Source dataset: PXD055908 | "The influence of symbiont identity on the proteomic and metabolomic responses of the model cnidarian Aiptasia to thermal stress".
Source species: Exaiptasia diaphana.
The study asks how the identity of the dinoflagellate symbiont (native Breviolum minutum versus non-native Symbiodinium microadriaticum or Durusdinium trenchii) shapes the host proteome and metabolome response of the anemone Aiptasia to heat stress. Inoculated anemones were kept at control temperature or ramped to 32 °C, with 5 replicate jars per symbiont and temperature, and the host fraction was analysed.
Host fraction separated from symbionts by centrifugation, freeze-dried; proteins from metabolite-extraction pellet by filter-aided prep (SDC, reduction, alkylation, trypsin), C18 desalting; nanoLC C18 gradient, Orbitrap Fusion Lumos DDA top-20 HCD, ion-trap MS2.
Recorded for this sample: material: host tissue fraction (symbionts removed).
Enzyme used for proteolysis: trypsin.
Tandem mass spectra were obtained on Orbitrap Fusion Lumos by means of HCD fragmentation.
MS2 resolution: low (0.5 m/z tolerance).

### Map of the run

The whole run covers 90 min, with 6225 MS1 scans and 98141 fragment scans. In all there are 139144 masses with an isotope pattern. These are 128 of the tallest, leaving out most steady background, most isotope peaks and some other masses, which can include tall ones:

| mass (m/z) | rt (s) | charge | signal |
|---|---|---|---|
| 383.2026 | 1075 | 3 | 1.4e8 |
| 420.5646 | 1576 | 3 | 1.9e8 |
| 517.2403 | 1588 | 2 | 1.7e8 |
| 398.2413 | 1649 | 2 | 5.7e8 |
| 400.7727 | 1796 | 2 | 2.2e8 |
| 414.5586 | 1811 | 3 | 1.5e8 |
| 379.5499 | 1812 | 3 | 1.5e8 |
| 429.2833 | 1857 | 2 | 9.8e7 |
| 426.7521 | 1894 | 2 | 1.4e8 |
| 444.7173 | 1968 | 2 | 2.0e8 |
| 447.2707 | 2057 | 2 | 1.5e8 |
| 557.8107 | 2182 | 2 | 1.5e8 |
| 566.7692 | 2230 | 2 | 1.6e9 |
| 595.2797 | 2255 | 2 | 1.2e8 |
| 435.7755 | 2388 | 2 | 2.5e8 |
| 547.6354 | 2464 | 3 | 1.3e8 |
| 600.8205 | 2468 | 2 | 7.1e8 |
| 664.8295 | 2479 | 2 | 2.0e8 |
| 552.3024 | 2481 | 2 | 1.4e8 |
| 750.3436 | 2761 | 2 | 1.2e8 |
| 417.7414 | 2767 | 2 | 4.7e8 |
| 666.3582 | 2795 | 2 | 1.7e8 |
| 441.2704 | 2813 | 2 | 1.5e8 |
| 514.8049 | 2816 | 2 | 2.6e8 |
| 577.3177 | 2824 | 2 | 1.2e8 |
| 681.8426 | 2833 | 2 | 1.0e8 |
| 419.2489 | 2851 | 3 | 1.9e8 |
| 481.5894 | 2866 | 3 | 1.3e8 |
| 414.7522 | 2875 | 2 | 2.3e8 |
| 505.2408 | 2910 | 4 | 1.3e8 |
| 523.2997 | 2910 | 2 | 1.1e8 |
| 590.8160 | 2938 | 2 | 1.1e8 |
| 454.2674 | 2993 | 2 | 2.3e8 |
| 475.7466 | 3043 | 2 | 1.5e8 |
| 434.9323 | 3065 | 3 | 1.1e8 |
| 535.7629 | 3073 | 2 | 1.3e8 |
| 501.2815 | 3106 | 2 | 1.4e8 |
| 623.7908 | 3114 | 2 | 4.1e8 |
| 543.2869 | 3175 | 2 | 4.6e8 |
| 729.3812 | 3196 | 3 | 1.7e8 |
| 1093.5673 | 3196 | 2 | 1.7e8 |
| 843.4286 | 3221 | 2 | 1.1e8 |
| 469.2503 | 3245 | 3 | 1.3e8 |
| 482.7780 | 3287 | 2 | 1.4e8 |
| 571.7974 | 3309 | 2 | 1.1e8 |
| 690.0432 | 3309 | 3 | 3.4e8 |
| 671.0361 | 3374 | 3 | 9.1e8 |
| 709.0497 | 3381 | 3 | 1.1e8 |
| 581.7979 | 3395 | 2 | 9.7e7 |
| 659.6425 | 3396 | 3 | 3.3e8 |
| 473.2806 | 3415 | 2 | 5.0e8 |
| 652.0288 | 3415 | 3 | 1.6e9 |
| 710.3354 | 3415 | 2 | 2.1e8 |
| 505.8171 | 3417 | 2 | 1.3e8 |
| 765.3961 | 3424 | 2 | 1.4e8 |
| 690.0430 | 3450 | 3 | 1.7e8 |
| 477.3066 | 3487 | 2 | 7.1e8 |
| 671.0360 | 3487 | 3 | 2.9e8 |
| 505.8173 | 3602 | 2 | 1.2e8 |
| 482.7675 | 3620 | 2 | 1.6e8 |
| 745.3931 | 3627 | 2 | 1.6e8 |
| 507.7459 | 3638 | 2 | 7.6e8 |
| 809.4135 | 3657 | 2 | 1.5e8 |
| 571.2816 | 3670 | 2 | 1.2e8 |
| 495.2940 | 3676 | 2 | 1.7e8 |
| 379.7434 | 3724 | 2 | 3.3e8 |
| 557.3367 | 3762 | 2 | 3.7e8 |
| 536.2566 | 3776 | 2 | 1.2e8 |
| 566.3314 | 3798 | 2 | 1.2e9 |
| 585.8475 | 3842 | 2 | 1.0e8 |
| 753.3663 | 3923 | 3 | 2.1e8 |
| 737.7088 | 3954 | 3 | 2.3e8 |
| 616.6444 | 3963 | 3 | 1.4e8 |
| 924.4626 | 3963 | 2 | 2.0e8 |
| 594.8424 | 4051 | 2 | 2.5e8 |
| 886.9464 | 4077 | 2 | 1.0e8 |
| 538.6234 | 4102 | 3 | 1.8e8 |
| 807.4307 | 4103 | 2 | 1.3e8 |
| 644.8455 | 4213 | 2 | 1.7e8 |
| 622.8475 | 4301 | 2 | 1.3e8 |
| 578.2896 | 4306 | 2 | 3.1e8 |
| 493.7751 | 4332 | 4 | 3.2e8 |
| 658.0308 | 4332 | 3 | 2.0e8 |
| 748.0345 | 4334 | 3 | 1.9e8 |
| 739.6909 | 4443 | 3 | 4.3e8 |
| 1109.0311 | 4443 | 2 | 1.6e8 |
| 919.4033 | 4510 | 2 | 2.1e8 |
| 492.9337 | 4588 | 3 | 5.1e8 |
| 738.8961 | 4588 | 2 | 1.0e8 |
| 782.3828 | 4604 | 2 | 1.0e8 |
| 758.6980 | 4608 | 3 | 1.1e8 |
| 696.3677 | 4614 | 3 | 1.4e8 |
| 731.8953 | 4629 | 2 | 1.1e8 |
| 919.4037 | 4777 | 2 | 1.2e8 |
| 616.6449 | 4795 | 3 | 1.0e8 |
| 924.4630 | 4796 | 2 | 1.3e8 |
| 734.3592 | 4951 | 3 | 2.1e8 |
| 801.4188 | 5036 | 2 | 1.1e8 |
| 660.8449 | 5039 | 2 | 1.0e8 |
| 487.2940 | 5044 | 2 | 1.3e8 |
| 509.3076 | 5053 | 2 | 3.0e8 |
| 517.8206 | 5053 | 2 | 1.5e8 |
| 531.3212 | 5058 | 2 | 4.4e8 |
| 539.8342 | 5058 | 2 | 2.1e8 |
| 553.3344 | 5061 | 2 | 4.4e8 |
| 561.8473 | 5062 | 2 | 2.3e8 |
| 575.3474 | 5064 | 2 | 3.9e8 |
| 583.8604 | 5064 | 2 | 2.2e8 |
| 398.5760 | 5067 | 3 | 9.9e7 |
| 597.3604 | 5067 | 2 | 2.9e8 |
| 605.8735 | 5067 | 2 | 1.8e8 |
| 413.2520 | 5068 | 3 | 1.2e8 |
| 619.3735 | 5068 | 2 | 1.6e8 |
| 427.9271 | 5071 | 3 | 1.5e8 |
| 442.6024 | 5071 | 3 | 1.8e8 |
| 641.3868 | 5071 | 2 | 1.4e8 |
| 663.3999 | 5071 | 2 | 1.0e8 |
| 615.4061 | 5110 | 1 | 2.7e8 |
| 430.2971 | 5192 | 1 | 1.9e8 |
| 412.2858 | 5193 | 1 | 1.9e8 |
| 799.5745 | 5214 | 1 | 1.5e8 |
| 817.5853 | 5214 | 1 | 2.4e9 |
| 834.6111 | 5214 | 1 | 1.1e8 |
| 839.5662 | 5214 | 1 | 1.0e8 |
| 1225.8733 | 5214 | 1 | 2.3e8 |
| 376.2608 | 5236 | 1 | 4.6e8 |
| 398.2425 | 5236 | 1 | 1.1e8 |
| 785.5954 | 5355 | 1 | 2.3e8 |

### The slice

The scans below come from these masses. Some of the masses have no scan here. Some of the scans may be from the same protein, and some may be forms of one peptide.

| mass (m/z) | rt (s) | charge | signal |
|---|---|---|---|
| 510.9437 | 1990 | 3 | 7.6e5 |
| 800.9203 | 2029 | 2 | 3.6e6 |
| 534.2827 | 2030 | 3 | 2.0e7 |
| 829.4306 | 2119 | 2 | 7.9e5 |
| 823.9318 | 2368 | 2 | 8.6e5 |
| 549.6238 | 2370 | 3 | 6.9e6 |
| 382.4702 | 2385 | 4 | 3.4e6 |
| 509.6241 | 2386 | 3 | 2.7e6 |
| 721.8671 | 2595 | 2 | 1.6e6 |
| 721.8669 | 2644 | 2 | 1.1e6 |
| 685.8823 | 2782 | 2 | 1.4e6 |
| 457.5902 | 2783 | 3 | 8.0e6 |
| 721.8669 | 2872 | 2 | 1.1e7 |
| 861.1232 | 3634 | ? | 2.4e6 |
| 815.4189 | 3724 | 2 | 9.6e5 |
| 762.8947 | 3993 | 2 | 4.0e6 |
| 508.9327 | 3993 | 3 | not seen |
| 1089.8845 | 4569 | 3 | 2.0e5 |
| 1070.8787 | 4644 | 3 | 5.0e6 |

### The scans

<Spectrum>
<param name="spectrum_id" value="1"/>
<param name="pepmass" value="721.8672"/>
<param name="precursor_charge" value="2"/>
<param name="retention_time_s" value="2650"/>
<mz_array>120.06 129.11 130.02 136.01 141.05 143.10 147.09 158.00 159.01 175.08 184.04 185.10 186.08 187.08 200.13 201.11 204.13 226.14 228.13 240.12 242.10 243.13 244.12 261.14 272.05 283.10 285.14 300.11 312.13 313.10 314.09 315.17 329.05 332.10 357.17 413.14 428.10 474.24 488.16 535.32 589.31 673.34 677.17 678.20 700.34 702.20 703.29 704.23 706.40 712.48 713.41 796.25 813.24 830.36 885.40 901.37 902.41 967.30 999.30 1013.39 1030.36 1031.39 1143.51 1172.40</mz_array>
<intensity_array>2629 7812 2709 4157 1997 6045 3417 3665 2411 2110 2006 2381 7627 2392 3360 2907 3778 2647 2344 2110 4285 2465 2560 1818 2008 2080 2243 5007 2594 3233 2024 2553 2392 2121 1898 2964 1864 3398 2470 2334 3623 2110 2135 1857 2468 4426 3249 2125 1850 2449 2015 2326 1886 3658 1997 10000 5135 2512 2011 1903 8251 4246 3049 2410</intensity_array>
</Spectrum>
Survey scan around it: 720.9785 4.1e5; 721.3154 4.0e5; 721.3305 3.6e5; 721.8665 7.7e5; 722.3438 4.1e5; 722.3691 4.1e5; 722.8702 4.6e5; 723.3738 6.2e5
Proposed peptides: no confident match

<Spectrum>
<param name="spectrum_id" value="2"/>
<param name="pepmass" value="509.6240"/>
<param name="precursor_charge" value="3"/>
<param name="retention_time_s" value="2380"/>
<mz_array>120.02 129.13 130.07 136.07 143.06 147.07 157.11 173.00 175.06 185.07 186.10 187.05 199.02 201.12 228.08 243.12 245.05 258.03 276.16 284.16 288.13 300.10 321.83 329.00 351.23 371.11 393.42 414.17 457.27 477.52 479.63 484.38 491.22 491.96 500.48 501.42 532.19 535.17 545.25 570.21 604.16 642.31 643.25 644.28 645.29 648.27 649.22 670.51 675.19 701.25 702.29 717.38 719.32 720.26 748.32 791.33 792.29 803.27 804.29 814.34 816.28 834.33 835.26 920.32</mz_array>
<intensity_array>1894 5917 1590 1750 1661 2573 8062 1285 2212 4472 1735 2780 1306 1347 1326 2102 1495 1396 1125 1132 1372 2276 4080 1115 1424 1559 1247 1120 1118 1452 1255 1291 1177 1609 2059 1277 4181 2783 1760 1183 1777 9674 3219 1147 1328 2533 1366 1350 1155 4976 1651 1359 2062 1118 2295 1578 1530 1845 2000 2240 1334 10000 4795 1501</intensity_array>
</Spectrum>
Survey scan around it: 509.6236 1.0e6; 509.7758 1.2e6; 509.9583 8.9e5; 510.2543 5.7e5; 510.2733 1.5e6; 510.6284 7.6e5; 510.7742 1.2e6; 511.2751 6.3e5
Proposed peptides:
#1 DELKTNLAPLEKR (98%)
Source protein: Uncharacterized protein (A0A913WWE5)
Interpreted peaks:
m/z 642.31: y5
m/z 157.11: y1-H2O
m/z 701.25: b6
m/z 321.83: y5++
m/z 643.25: y5 isotope
m/z 814.34: b7
m/z 175.06: y1
m/z 545.25: y4
m/z 702.29: b6 isotope
m/z 491.96: b9++
m/z 245.05: b2
m/z 351.23: b6++
m/z 570.21: b5-NH3
m/z 414.17: y3-H2O or y7++

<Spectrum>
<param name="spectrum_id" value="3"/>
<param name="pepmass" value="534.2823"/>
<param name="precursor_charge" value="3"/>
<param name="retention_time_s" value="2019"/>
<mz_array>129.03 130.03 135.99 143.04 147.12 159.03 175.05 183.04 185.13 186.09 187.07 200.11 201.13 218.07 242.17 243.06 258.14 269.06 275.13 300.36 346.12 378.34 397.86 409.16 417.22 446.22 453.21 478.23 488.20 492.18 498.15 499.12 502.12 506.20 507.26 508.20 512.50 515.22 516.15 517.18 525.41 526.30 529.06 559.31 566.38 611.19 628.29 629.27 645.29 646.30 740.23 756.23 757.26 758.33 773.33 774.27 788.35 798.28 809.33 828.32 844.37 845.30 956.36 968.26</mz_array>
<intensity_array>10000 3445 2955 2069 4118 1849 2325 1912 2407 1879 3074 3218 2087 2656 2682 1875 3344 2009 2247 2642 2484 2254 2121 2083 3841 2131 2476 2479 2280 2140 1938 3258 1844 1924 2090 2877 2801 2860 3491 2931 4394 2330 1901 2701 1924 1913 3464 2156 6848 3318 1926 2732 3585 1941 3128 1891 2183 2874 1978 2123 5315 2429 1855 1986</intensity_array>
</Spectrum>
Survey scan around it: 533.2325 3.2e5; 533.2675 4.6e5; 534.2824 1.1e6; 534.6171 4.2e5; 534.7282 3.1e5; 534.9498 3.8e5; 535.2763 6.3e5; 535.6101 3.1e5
Proposed peptides:
#1 SKNANLEAQLDAAQK (99%)
Source protein: Uncharacterized protein (A0A913WWE5)
Interpreted peaks:
m/z 129.03: y1-H2O
m/z 645.29: y6
m/z 844.37: y8
m/z 147.12: y1
m/z 417.22: y4
m/z 757.26: y14++ or b7
m/z 628.29: b6 or b12++
m/z 258.14: b5++ or y2-NH3
m/z 646.30: y6 isotope
m/z 773.33: y7
m/z 515.22: b5
m/z 346.12: y3
m/z 845.30: y8 isotope
m/z 275.13: y2
m/z 828.32: b8
m/z 498.15: b5-NH3
m/z 774.27: y7 isotope
m/z 956.36: b9

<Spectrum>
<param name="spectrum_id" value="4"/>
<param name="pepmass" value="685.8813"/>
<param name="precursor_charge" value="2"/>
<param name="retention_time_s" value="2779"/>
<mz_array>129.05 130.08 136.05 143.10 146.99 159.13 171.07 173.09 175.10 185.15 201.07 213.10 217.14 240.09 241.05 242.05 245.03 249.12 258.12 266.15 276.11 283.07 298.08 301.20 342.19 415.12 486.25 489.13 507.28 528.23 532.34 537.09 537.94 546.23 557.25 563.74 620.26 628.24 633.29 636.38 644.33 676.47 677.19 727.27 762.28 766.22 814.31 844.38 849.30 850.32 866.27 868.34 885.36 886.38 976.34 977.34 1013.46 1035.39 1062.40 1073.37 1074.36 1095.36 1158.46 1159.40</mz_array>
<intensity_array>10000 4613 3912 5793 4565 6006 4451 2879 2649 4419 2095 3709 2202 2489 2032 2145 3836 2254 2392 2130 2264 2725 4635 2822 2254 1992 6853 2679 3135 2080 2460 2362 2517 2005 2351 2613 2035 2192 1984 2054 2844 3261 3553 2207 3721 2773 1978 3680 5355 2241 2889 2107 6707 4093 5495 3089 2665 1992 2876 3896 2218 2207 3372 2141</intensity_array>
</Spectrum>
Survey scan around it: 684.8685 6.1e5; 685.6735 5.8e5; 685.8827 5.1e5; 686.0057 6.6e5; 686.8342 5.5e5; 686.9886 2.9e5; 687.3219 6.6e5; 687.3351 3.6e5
Relative to scan 2, this peptide measures about 156.10 Da lighter. The peaks in common include that scan's b2 and b7. Moved by the same mass: scan 2's y5 to 486.25 (y4 here).
Proposed peptides:
#1 DELKTNLAPLEK (99%)
Source protein: Uncharacterized protein (A0A913WWE5)
Interpreted peaks:
m/z 129.05: y1-H2O
m/z 486.25: y4
m/z 885.36: y8 or b8
m/z 146.99: y1
m/z 245.03: b2
m/z 677.19: p-H2O++
m/z 507.28: y9++
m/z 1013.46: y9
m/z 563.74: y10++
m/z 258.12: y2-H2O
m/z 557.25: y5
m/z 276.11: y2
m/z 217.14: a2
m/z 628.24: y11++
m/z 868.34: b8-NH3
m/z 814.31: b7

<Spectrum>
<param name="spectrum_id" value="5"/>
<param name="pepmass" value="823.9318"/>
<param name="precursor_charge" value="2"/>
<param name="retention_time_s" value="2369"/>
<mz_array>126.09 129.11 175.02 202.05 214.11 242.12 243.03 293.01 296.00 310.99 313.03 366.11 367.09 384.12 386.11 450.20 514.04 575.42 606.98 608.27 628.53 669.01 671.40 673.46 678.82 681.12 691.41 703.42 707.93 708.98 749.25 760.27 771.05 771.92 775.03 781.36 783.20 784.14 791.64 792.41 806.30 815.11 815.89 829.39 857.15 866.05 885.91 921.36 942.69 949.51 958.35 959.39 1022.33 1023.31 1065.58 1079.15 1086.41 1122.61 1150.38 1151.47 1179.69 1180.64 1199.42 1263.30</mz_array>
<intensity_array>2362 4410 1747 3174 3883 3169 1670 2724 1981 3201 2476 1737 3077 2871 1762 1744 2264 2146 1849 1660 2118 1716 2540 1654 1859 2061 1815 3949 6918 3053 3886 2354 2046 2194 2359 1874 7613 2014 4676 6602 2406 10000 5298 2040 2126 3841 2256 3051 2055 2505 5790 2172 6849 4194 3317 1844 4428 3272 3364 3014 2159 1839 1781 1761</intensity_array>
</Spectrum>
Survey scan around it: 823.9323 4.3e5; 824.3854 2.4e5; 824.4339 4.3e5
Proposed peptides:
#1 QIAALKTELNDM[Oxidation]QR (99%)
Source protein: Uncharacterized protein (A0A913WWE5)
Interpreted peaks:
m/z 815.11: p-H2O++
m/z 1022.33: y8
m/z 792.41: y6
m/z 1023.31: y8 isotope
m/z 703.42: y12++
m/z 214.11: a2
m/z 1150.38: y9
m/z 242.12: b2
m/z 367.09: b4-NH3
m/z 921.36: y7
m/z 1151.47: y9 isotope
m/z 384.12: b4
m/z 313.03: b3
m/z 1179.69: b11-H2O
m/z 296.00: b3-NH3
m/z 1180.64: b11-H2O isotope
m/z 175.02: y1
m/z 450.20: y3
m/z 366.11: b4-H2O
m/z 608.27: b6-NH3

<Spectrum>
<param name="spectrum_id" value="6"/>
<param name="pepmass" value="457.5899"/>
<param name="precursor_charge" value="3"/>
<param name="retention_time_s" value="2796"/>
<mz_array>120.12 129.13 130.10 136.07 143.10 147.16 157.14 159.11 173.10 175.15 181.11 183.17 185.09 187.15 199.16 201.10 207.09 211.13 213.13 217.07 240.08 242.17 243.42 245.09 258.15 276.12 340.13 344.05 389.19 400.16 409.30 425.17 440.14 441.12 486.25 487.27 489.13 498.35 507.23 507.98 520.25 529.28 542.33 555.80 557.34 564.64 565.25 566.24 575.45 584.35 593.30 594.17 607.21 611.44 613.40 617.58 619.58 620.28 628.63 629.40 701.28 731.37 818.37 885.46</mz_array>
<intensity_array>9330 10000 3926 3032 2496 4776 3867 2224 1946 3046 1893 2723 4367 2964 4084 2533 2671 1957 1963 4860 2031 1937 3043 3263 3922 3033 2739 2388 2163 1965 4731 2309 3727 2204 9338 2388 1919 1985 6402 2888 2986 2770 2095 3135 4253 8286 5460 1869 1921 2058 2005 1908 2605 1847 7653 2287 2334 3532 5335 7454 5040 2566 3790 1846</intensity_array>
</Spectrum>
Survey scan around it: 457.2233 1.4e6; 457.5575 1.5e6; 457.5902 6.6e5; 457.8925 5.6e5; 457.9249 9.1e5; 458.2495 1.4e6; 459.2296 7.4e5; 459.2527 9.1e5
The same neutral mass as scan 4, in a different charge state and at about the same time. Shared peaks include that scan's b2, y1, y2, y5, y9++ and y11++.
Proposed peptides:
#1 DELKTNLAPLEK (99%)
Source protein: Uncharacterized protein (A0A913WWE5)
Interpreted peaks:
m/z 129.13: y1-H2O
m/z 486.25: y4 or b4
m/z 507.23: y9++
m/z 628.63: y11++
m/z 701.28: b6
m/z 217.07: a2
m/z 147.16: y1
m/z 557.34: y5
m/z 245.09: b2
m/z 276.12: y2
m/z 340.13: b3-H2O
m/z 389.19: y3
m/z 498.35: y9-H2O++
m/z 885.46: y8 or b8

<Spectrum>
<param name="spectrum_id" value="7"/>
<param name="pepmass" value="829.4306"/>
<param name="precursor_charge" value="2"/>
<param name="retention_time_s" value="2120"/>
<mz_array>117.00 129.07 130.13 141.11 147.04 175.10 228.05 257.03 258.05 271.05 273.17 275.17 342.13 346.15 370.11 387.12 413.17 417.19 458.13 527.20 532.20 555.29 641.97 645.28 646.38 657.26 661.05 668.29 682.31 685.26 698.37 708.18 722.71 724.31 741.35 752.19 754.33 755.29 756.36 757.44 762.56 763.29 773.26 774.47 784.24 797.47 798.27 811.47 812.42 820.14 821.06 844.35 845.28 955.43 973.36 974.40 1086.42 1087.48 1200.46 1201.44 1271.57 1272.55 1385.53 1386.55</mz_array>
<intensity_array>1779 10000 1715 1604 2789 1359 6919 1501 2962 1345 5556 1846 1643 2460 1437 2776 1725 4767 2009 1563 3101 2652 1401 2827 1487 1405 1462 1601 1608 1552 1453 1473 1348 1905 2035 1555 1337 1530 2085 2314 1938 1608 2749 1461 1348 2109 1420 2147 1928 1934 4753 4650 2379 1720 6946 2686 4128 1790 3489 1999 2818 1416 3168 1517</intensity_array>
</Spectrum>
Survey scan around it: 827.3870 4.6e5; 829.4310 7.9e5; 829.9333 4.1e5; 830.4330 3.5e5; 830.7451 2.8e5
Against scan 3, the neutral mass is about 57.02 Da heavier. Recurring here: that scan's y1, y2, y3, y4, y6, y7 and y8.
Proposed peptides:
#1 [Carbamidomethyl]-SKNANLEAQLDAAQK (85%)
Source protein: Uncharacterized protein (A0A913WWE5)
Interpreted peaks:
m/z 129.07: y1-H2O
m/z 973.36: y9
m/z 273.17: b2
m/z 417.19: y4
m/z 844.35: y8
m/z 1086.42: y10
m/z 1200.46: y11
m/z 1385.53: y13
m/z 532.20: y5
m/z 258.05: y2-NH3
m/z 645.28: y6
m/z 1271.57: y12
m/z 147.04: y1
m/z 387.12: b3
m/z 773.26: y7
m/z 974.40: y9 isotope
m/z 346.15: y3
m/z 845.28: y8 isotope
m/z 757.44: y14++
m/z 756.36: b14++ or y7-NH3
m/z 458.13: b4
m/z 1201.44: y11 isotope
m/z 275.17: y2
m/z 1087.48: y10 isotope
m/z 117.00: a1
m/z 955.43: y9-H2O
m/z 668.29: b6-NH3
m/z 685.26: b6
m/z 755.29: y7-H2O
m/z 1386.55: y13 isotope
m/z 257.03: y2-H2O
m/z 646.38: y6 isotope
m/z 370.11: b3-NH3
m/z 1272.55: y12 isotope
m/z 657.26: a6

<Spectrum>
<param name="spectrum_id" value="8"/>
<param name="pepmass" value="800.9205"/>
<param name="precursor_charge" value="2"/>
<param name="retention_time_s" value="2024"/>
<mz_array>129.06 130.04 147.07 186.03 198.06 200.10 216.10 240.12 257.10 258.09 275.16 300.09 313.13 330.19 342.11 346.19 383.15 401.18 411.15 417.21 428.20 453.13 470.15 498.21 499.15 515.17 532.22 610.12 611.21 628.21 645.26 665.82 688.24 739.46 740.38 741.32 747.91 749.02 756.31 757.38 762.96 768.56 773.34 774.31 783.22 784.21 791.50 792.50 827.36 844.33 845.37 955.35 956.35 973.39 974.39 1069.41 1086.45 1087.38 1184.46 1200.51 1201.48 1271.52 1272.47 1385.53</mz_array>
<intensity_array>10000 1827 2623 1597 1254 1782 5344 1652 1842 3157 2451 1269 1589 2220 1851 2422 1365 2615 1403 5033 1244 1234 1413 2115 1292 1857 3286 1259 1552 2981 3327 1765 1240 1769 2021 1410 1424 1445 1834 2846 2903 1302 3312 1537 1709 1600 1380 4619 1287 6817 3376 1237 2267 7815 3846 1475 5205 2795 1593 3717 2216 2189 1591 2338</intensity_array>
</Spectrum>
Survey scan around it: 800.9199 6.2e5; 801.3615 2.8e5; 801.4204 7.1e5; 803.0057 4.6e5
The same neutral mass as scan 3, at another charge and at about the same time. Shared peaks include scan 3's b9, y1, y2, y3, y4, y6, y7 and y8.
Proposed peptides:
#1 SKNANLEAQLDAAQK (99%)
Source protein: Uncharacterized protein (A0A913WWE5)
Interpreted peaks:
m/z 129.06: y1-H2O
m/z 973.39: y9
m/z 844.33: y8
m/z 216.10: b2
m/z 1086.45: y10
m/z 417.21: y4
m/z 974.39: y9 isotope
m/z 1200.51: y11
m/z 845.37: y8 isotope
m/z 645.26: y6
m/z 773.34: y7
m/z 532.22: y5
m/z 258.09: y2-NH3
m/z 757.38: b7 or y14++
m/z 1087.38: y10 isotope
m/z 147.07: y1
m/z 401.18: b4
m/z 275.16: y2
m/z 346.19: y3
m/z 1385.53: y13
m/z 956.35: b9
m/z 330.19: b3
m/z 1201.48: y11 isotope
m/z 1271.52: y12
m/z 498.21: b5-NH3
m/z 740.38: b7-NH3
m/z 515.17: b5
m/z 257.10: y2-H2O
m/z 756.31: y7-NH3
m/z 1184.46: b11
m/z 1272.47: y12 isotope
m/z 313.13: b3-NH3
m/z 611.21: b6-NH3
m/z 774.31: y7 isotope
m/z 1069.41: b10
m/z 383.15: b4-H2O
m/z 827.36: y8-NH3
m/z 198.06: b2-H2O

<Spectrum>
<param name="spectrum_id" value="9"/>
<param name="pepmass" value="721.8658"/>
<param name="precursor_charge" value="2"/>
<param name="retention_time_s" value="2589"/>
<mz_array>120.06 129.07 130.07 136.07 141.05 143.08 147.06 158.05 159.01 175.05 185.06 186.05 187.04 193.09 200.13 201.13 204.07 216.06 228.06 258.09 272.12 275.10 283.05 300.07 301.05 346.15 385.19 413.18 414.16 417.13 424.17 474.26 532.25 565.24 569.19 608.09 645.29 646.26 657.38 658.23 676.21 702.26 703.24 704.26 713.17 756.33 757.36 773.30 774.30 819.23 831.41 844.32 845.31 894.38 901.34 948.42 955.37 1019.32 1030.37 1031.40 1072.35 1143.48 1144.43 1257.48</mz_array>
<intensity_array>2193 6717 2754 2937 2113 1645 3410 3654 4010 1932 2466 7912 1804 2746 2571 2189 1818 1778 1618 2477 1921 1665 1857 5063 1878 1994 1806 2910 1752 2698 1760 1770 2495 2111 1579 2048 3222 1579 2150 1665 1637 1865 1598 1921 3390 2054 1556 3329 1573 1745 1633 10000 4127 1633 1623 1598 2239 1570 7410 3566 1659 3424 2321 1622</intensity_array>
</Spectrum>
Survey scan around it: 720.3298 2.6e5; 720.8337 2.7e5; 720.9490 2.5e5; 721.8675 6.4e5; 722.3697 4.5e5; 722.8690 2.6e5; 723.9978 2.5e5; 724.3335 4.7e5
Relative to scan 3, the neutral mass is about 158.11 Da lighter. The peaks in common include scan 3's y1, y2, y3, y4, y6, y7 and y8.
Proposed peptides:
#1 NANLE[Carbamidomethyl]AQLDAAQK (75%)
Source protein: Uncharacterized protein (A0A913WWE5), if the peptide is right
Interpreted peaks:
m/z 844.32: y8
m/z 186.05: b2
m/z 1030.37: y9
m/z 129.07: y1-H2O
m/z 300.07: b3
m/z 845.31: y8 isotope
m/z 158.05: a2
m/z 1031.40: y9 isotope
m/z 1143.48: y10
m/z 147.06: y1
m/z 713.17: p-H2O++
m/z 773.30: y7
m/z 645.29: y6
m/z 413.18: b4
m/z 417.13: y4
m/z 532.25: y5
m/z 258.09: y2-NH3
m/z 1144.43: y10 isotope
m/z 756.33: y7-NH3
m/z 346.15: y3
m/z 272.12: a3
m/z 283.05: b3-NH3
m/z 385.19: a4
m/z 275.10: y2
m/z 894.38: b8-NH3
m/z 1257.48: y11
m/z 646.26: y6 isotope
m/z 774.30: y7 isotope

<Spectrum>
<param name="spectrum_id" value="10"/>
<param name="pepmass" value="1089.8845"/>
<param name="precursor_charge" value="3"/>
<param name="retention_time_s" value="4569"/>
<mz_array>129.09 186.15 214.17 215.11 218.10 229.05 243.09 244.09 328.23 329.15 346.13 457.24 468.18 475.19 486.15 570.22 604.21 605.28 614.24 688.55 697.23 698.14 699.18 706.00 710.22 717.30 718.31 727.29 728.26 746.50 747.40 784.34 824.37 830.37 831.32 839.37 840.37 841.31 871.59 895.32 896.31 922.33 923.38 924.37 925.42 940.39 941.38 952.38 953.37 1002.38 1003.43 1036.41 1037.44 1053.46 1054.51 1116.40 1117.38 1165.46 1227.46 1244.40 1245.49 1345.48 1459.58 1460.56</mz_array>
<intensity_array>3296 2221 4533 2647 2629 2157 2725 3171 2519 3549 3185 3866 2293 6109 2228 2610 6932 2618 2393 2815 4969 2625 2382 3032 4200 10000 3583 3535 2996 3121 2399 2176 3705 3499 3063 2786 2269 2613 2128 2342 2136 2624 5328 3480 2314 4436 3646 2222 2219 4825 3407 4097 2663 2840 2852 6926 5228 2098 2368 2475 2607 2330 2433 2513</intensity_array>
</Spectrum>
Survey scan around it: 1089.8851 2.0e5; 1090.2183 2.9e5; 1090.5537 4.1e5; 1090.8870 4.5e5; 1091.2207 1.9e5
Proposed peptides:
#1 QLEDKINVLENNVGELNTQND[Carbamidomethyl]ILEEQAK (90%)
Source protein: Uncharacterized protein (A0A913WWE5)
Interpreted peaks:
m/z 717.30: y6
m/z 604.21: y5
m/z 1116.40: y9
m/z 475.19: y4
m/z 923.38: b8-NH3
m/z 1117.38: y9 isotope
m/z 1002.38: y8
m/z 214.17: a2
m/z 940.39: b8
m/z 824.37: b7-NH3
m/z 718.31: y6 isotope
m/z 727.29: b6
m/z 830.37: y7
m/z 924.37: b8-NH3 isotope
m/z 1003.43: y8 isotope
m/z 129.09: y1-H2O
m/z 346.13: y3
m/z 706.00: b12++
m/z 1053.46: b9
m/z 839.37: b15-H2O++
m/z 218.10: y2
m/z 922.33: b8-H2O or y24-H2O+++
m/z 605.28: y5 isotope
m/z 841.31: b7
m/z 1460.56: y12 isotope
m/z 1244.40: y10
m/z 1459.58: y12
m/z 614.24: b5
m/z 1227.46: y10-NH3
m/z 1345.48: y11
m/z 468.18: b4-H2O
m/z 486.15: b4
m/z 186.15: b3++
m/z 784.34: b14++
m/z 1165.46: b10-NH3

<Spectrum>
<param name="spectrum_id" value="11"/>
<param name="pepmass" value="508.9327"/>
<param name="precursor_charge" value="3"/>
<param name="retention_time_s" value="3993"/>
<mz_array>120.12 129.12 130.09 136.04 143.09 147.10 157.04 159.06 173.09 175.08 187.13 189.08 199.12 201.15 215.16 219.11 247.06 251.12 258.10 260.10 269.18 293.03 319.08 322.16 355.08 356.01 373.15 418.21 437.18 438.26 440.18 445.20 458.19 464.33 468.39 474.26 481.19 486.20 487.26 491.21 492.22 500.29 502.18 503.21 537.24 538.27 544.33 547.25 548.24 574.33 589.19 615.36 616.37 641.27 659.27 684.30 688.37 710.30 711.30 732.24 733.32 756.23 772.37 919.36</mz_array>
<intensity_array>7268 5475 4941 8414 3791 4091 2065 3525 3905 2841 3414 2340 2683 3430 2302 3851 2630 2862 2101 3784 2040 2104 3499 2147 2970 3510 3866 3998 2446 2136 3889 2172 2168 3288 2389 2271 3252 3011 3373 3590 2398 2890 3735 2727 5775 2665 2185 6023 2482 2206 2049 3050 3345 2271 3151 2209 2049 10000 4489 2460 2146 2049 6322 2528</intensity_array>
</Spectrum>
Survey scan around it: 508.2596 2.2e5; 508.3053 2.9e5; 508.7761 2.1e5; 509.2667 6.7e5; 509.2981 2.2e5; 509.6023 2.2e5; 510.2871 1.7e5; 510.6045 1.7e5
Proposed peptides:
#1 ISD[Carbamidomethyl]LESLYEVTAK (45%)
#2 [Carbamidomethyl]-ISDLESLYEVTAK (25%)
The site of the modification is ambiguous.
Source protein: Uncharacterized protein (A0A913WWE5), if the peptide is right
Interpreted peaks under the best match:
m/z 710.30: y6
m/z 136.04: immonium Y
m/z 547.25: y5
m/z 711.30: y6 isotope
m/z 147.10: y1
m/z 418.21: y4
m/z 173.09: a2
m/z 373.15: b3
m/z 356.01: y6++
m/z 319.08: y3
m/z 201.15: b2
m/z 615.36: b5
m/z 486.20: b4
m/z 355.08: b3-H2O
m/z 548.24: y5 isotope
m/z 684.30: b6-H2O
m/z 458.19: a4

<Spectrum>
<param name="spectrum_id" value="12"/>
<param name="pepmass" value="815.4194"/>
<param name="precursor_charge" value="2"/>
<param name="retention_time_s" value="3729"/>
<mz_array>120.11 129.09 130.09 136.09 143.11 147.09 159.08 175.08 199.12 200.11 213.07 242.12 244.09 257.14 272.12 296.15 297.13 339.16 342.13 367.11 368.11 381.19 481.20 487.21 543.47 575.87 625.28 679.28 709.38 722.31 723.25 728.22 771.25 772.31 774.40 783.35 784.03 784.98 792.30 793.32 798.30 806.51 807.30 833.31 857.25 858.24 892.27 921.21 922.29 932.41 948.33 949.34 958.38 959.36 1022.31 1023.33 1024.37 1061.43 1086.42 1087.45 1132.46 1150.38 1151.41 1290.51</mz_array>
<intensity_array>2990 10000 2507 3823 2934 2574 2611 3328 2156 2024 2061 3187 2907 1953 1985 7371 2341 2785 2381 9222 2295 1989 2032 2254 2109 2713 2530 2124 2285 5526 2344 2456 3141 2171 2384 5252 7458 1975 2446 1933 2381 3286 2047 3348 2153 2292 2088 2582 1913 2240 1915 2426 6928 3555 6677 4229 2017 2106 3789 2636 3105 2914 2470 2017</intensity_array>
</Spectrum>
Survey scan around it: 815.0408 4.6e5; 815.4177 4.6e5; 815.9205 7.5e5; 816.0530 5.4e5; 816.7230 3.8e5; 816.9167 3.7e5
Compared with scan 5, the neutral mass is about 17.02 Da lighter. Recurring here: scan 5's y1, y6, y7, y8 and y9. Shifted by that mass: that scan's b3 to 296.15, b4 to 367.11.
Proposed peptides:
#1 [Gln->pyro-Glu]-QIAALKTELNDM[Oxidation]QR (99%)
Source protein: Uncharacterized protein (A0A913WWE5)
Interpreted peaks:
m/z 367.11: b4
m/z 296.15: b3
m/z 1022.31: y8
m/z 1023.33: y8 isotope
m/z 175.08: y1
m/z 806.51: p-H2O++
m/z 1150.38: y9
m/z 339.16: a4
m/z 575.87: y9++
m/z 921.21: y7
m/z 1151.41: y9 isotope
m/z 792.30: y6
m/z 368.11: b4 isotope
m/z 709.38: b7
m/z 679.28: y5
m/z 922.29: y7 isotope

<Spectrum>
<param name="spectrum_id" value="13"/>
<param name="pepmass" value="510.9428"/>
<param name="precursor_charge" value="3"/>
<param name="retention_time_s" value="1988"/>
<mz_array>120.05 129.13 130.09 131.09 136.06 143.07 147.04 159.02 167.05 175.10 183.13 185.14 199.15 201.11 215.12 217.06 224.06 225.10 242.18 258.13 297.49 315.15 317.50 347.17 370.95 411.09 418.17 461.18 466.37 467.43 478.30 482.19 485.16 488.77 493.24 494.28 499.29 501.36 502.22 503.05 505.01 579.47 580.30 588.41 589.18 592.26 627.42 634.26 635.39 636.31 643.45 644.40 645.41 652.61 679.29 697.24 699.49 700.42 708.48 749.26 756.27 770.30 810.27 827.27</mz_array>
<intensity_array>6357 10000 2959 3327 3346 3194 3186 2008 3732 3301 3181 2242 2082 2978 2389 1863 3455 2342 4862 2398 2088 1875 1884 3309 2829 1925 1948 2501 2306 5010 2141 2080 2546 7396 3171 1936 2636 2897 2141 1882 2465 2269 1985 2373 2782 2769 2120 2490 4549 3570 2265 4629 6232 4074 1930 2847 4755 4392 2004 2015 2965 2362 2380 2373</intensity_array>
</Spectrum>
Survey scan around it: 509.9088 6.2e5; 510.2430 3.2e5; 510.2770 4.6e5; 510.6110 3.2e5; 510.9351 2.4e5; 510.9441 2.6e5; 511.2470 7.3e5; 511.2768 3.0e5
Proposed peptides:
#1 LQLKADLDSEKDR (98%)
Source protein: Uncharacterized protein (A0A913WWE5)
Interpreted peaks:
m/z 645.41: y11++
m/z 242.18: b2
m/z 175.10: y1
m/z 493.24: b9++
m/z 589.18: y10++
m/z 634.26: y5
m/z 505.01: p-H2O+++
m/z 466.37: b4-NH3
m/z 749.26: y6
m/z 418.17: y3

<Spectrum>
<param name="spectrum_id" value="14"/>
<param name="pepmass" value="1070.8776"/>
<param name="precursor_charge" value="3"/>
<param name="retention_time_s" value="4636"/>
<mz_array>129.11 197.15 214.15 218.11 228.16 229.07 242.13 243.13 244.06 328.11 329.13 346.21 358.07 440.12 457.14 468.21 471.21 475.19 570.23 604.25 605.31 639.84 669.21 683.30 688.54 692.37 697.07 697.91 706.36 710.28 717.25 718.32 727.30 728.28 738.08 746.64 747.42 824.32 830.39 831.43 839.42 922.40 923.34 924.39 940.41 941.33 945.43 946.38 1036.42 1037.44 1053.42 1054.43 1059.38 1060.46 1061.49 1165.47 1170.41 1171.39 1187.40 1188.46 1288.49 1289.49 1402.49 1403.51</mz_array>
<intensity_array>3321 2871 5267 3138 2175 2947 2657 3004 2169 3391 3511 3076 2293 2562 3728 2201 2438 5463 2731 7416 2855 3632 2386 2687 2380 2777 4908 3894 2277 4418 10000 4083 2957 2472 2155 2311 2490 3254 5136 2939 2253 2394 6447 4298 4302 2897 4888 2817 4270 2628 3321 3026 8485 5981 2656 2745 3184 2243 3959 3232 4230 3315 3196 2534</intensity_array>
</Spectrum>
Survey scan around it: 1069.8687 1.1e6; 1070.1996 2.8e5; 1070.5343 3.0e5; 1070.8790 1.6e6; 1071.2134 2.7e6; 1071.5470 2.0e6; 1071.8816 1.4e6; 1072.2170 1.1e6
Compared with scan 10, this peptide measures about 57.02 Da lighter. Shared peaks include that scan's b9, b12++, y2, y3, y4, y5, y6 and y7. Moved by the same mass: that scan's y8 to 945.43, y9 to 1059.38, y10 to 1187.40, y11 to 1288.49, y12 to 1402.49.
Proposed peptides:
#1 QLEDKINVLENNVGELNTQNDILEEQAK (99%)
Source protein: Uncharacterized protein (A0A913WWE5)
Interpreted peaks:
m/z 717.25: y6
m/z 1059.38: y9
m/z 604.25: y5
m/z 923.34: b8-NH3
m/z 1060.46: y9 isotope
m/z 475.19: y4
m/z 214.15: a2
m/z 830.39: y7
m/z 945.43: y8
m/z 710.28: b6-NH3
m/z 940.41: b8
m/z 924.39: b8-NH3 isotope
m/z 1036.42: b9-NH3
m/z 1288.49: y11
m/z 718.32: y6 isotope
m/z 1187.40: y10
m/z 328.11: y3-H2O
m/z 1053.42: b9
m/z 1289.49: y11 isotope
m/z 824.32: b7-NH3
m/z 1188.46: y10 isotope
m/z 1402.49: y12
m/z 218.11: y2
m/z 346.21: y3
m/z 727.30: b6
m/z 831.43: y7 isotope
m/z 941.33: b8 isotope
m/z 605.31: y5 isotope
m/z 946.38: y8 isotope
m/z 1165.47: b10-NH3
m/z 242.13: b2
m/z 1037.44: b9-NH3 isotope
m/z 1403.51: y12 isotope
m/z 922.40: b8-H2O
m/z 706.36: b12++
m/z 839.42: b15-H2O++

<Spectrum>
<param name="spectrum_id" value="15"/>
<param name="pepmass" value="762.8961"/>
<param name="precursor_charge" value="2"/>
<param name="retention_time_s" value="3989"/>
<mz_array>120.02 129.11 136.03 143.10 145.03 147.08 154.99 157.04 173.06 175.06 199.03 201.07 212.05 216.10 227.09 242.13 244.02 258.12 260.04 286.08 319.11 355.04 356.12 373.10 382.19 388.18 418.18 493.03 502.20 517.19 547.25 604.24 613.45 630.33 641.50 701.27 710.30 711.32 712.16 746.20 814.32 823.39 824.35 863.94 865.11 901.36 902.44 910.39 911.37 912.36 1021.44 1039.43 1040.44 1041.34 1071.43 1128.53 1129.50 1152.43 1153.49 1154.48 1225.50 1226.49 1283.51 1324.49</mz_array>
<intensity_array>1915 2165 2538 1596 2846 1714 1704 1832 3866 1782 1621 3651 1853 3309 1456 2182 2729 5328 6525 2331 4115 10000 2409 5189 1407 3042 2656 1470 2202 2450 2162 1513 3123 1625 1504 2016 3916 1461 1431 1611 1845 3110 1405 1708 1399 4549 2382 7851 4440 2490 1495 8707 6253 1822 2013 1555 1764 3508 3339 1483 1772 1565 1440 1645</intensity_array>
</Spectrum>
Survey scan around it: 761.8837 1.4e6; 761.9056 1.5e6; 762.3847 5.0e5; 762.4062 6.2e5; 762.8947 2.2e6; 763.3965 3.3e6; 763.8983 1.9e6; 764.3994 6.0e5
Proposed peptides:
#1 ISD[Carbamidomethyl]LESLYEVTAK (60%)
#2 [Carbamidomethyl]-ISDLESLYEVTAK (15%)
The site of the modification is ambiguous.
Source protein: Uncharacterized protein (A0A913WWE5), if the peptide is right
Interpreted peaks under the best match:
m/z 355.04: b3-H2O
m/z 1039.43: y9
m/z 910.39: y8
m/z 1040.44: y9 isotope
m/z 373.10: b3
m/z 911.37: y8 isotope
m/z 319.11: y3
m/z 710.30: y6
m/z 173.06: a2
m/z 201.07: b2
m/z 1152.43: y10
m/z 823.39: y7
m/z 418.18: y4
m/z 136.03: immonium Y
m/z 356.12: b3-H2O isotope
m/z 129.11: y1-H2O
m/z 547.25: y5
m/z 147.08: y1
m/z 1324.49: y11
m/z 1021.44: y9-H2O
m/z 711.32: y6 isotope
m/z 824.35: y7 isotope

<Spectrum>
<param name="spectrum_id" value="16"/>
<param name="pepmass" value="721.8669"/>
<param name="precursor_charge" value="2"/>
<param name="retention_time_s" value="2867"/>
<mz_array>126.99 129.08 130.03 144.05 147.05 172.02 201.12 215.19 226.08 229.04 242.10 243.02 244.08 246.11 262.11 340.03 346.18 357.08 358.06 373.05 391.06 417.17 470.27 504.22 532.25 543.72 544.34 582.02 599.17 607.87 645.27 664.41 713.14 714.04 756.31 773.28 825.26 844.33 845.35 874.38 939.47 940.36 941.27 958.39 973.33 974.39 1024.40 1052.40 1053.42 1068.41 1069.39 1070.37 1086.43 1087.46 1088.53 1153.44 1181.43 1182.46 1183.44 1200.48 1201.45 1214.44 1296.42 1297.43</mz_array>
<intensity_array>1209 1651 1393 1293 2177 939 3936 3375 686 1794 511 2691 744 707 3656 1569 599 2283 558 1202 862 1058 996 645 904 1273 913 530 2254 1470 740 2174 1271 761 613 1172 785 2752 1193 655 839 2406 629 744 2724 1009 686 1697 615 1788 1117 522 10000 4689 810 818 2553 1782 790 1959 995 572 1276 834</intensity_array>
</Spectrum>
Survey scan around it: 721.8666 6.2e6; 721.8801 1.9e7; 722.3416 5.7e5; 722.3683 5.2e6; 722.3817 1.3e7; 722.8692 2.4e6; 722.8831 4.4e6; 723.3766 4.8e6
Compared with scan 3, this peptide measures about 158.11 Da lighter. Recurring here: that scan's y1, y3, y4, y6, y7 and y8. Shifted by that mass: scan 3's b5 to 357.08 (b3 here).
Proposed peptides:
#1 [Carbamidomethyl]-NANLEAQLDAAQK (60%)
Source protein: Uncharacterized protein (A0A913WWE5), if the peptide is right
Interpreted peaks:
m/z 1086.43: y10
m/z 1087.46: y10 isotope
m/z 215.19: a2
m/z 844.33: y8
m/z 973.33: y9
m/z 243.02: b2
m/z 357.08: b3
m/z 599.17: b5
m/z 147.05: y1
m/z 1200.48: y11
m/z 340.03: b3-NH3
m/z 144.05: a1
m/z 1296.42: b12
m/z 543.72: y10++
m/z 845.35: y8 isotope
m/z 773.28: y7
m/z 417.17: y4
m/z 974.39: y9 isotope
m/z 470.27: b4
m/z 1201.45: y11 isotope
m/z 172.02: b1
m/z 532.25: y5
m/z 1297.43: b12 isotope
m/z 645.27: y6
m/z 226.08: b2-NH3
m/z 756.31: y7-NH3
m/z 346.18: y3
m/z 358.06: b3 isotope
m/z 582.02: b5-NH3

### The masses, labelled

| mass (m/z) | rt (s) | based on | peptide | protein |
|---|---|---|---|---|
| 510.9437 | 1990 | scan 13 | LQLKADLDSEKDR | Uncharacterized protein (A0A913WWE5) |
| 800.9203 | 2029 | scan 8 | SKNANLEAQLDAAQK | Uncharacterized protein (A0A913WWE5) |
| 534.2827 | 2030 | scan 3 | SKNANLEAQLDAAQK | Uncharacterized protein (A0A913WWE5) |
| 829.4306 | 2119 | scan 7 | [Carbamidomethyl]-SKNANLEAQLDAAQK | Uncharacterized protein (A0A913WWE5) |
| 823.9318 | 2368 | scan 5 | QIAALKTELNDM[Oxidation]QR | Uncharacterized protein (A0A913WWE5) |
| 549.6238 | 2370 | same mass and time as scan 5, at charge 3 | QIAALKTELNDM[Oxidation]QR | Uncharacterized protein (A0A913WWE5) |
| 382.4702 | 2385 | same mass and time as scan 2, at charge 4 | DELKTNLAPLEKR | Uncharacterized protein (A0A913WWE5) |
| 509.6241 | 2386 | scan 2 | DELKTNLAPLEKR | Uncharacterized protein (A0A913WWE5) |
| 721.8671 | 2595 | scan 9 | NANLE[Carbamidomethyl]AQLDAAQK (uncertain) | Uncharacterized protein (A0A913WWE5), if the peptide is right |
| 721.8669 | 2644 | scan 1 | unassigned | - |
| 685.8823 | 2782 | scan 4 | DELKTNLAPLEK | Uncharacterized protein (A0A913WWE5) |
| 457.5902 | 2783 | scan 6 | DELKTNLAPLEK | Uncharacterized protein (A0A913WWE5) |
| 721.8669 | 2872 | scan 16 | [Carbamidomethyl]-NANLEAQLDAAQK (uncertain) | Uncharacterized protein (A0A913WWE5), if the peptide is right |
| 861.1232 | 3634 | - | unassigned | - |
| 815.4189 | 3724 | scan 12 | [Gln->pyro-Glu]-QIAALKTELNDM[Oxidation]QR | Uncharacterized protein (A0A913WWE5) |
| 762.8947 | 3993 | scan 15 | ISD[Carbamidomethyl]LESLYEVTAK (uncertain) | Uncharacterized protein (A0A913WWE5), if the peptide is right |
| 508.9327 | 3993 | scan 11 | ISD[Carbamidomethyl]LESLYEVTAK (only a guess) | Uncharacterized protein (A0A913WWE5), if the peptide is right |
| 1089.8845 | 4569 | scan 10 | QLEDKINVLENNVGELNTQND[Carbamidomethyl]ILEEQAK | Uncharacterized protein (A0A913WWE5) |
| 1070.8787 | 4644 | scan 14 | QLEDKINVLENNVGELNTQNDILEEQAK | Uncharacterized protein (A0A913WWE5) |

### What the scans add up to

- Scans 2, 3, 4, 5, 6, 7, 8, 10, 12, 13 and 14: 6 peptides of Uncharacterized protein (A0A913WWE5). These scans cover residues 472-484, 511-525, 528-540, 547-560 and 585-612 of its 2825 residues. Scans 9, 11, 15 and 16 may belong here too.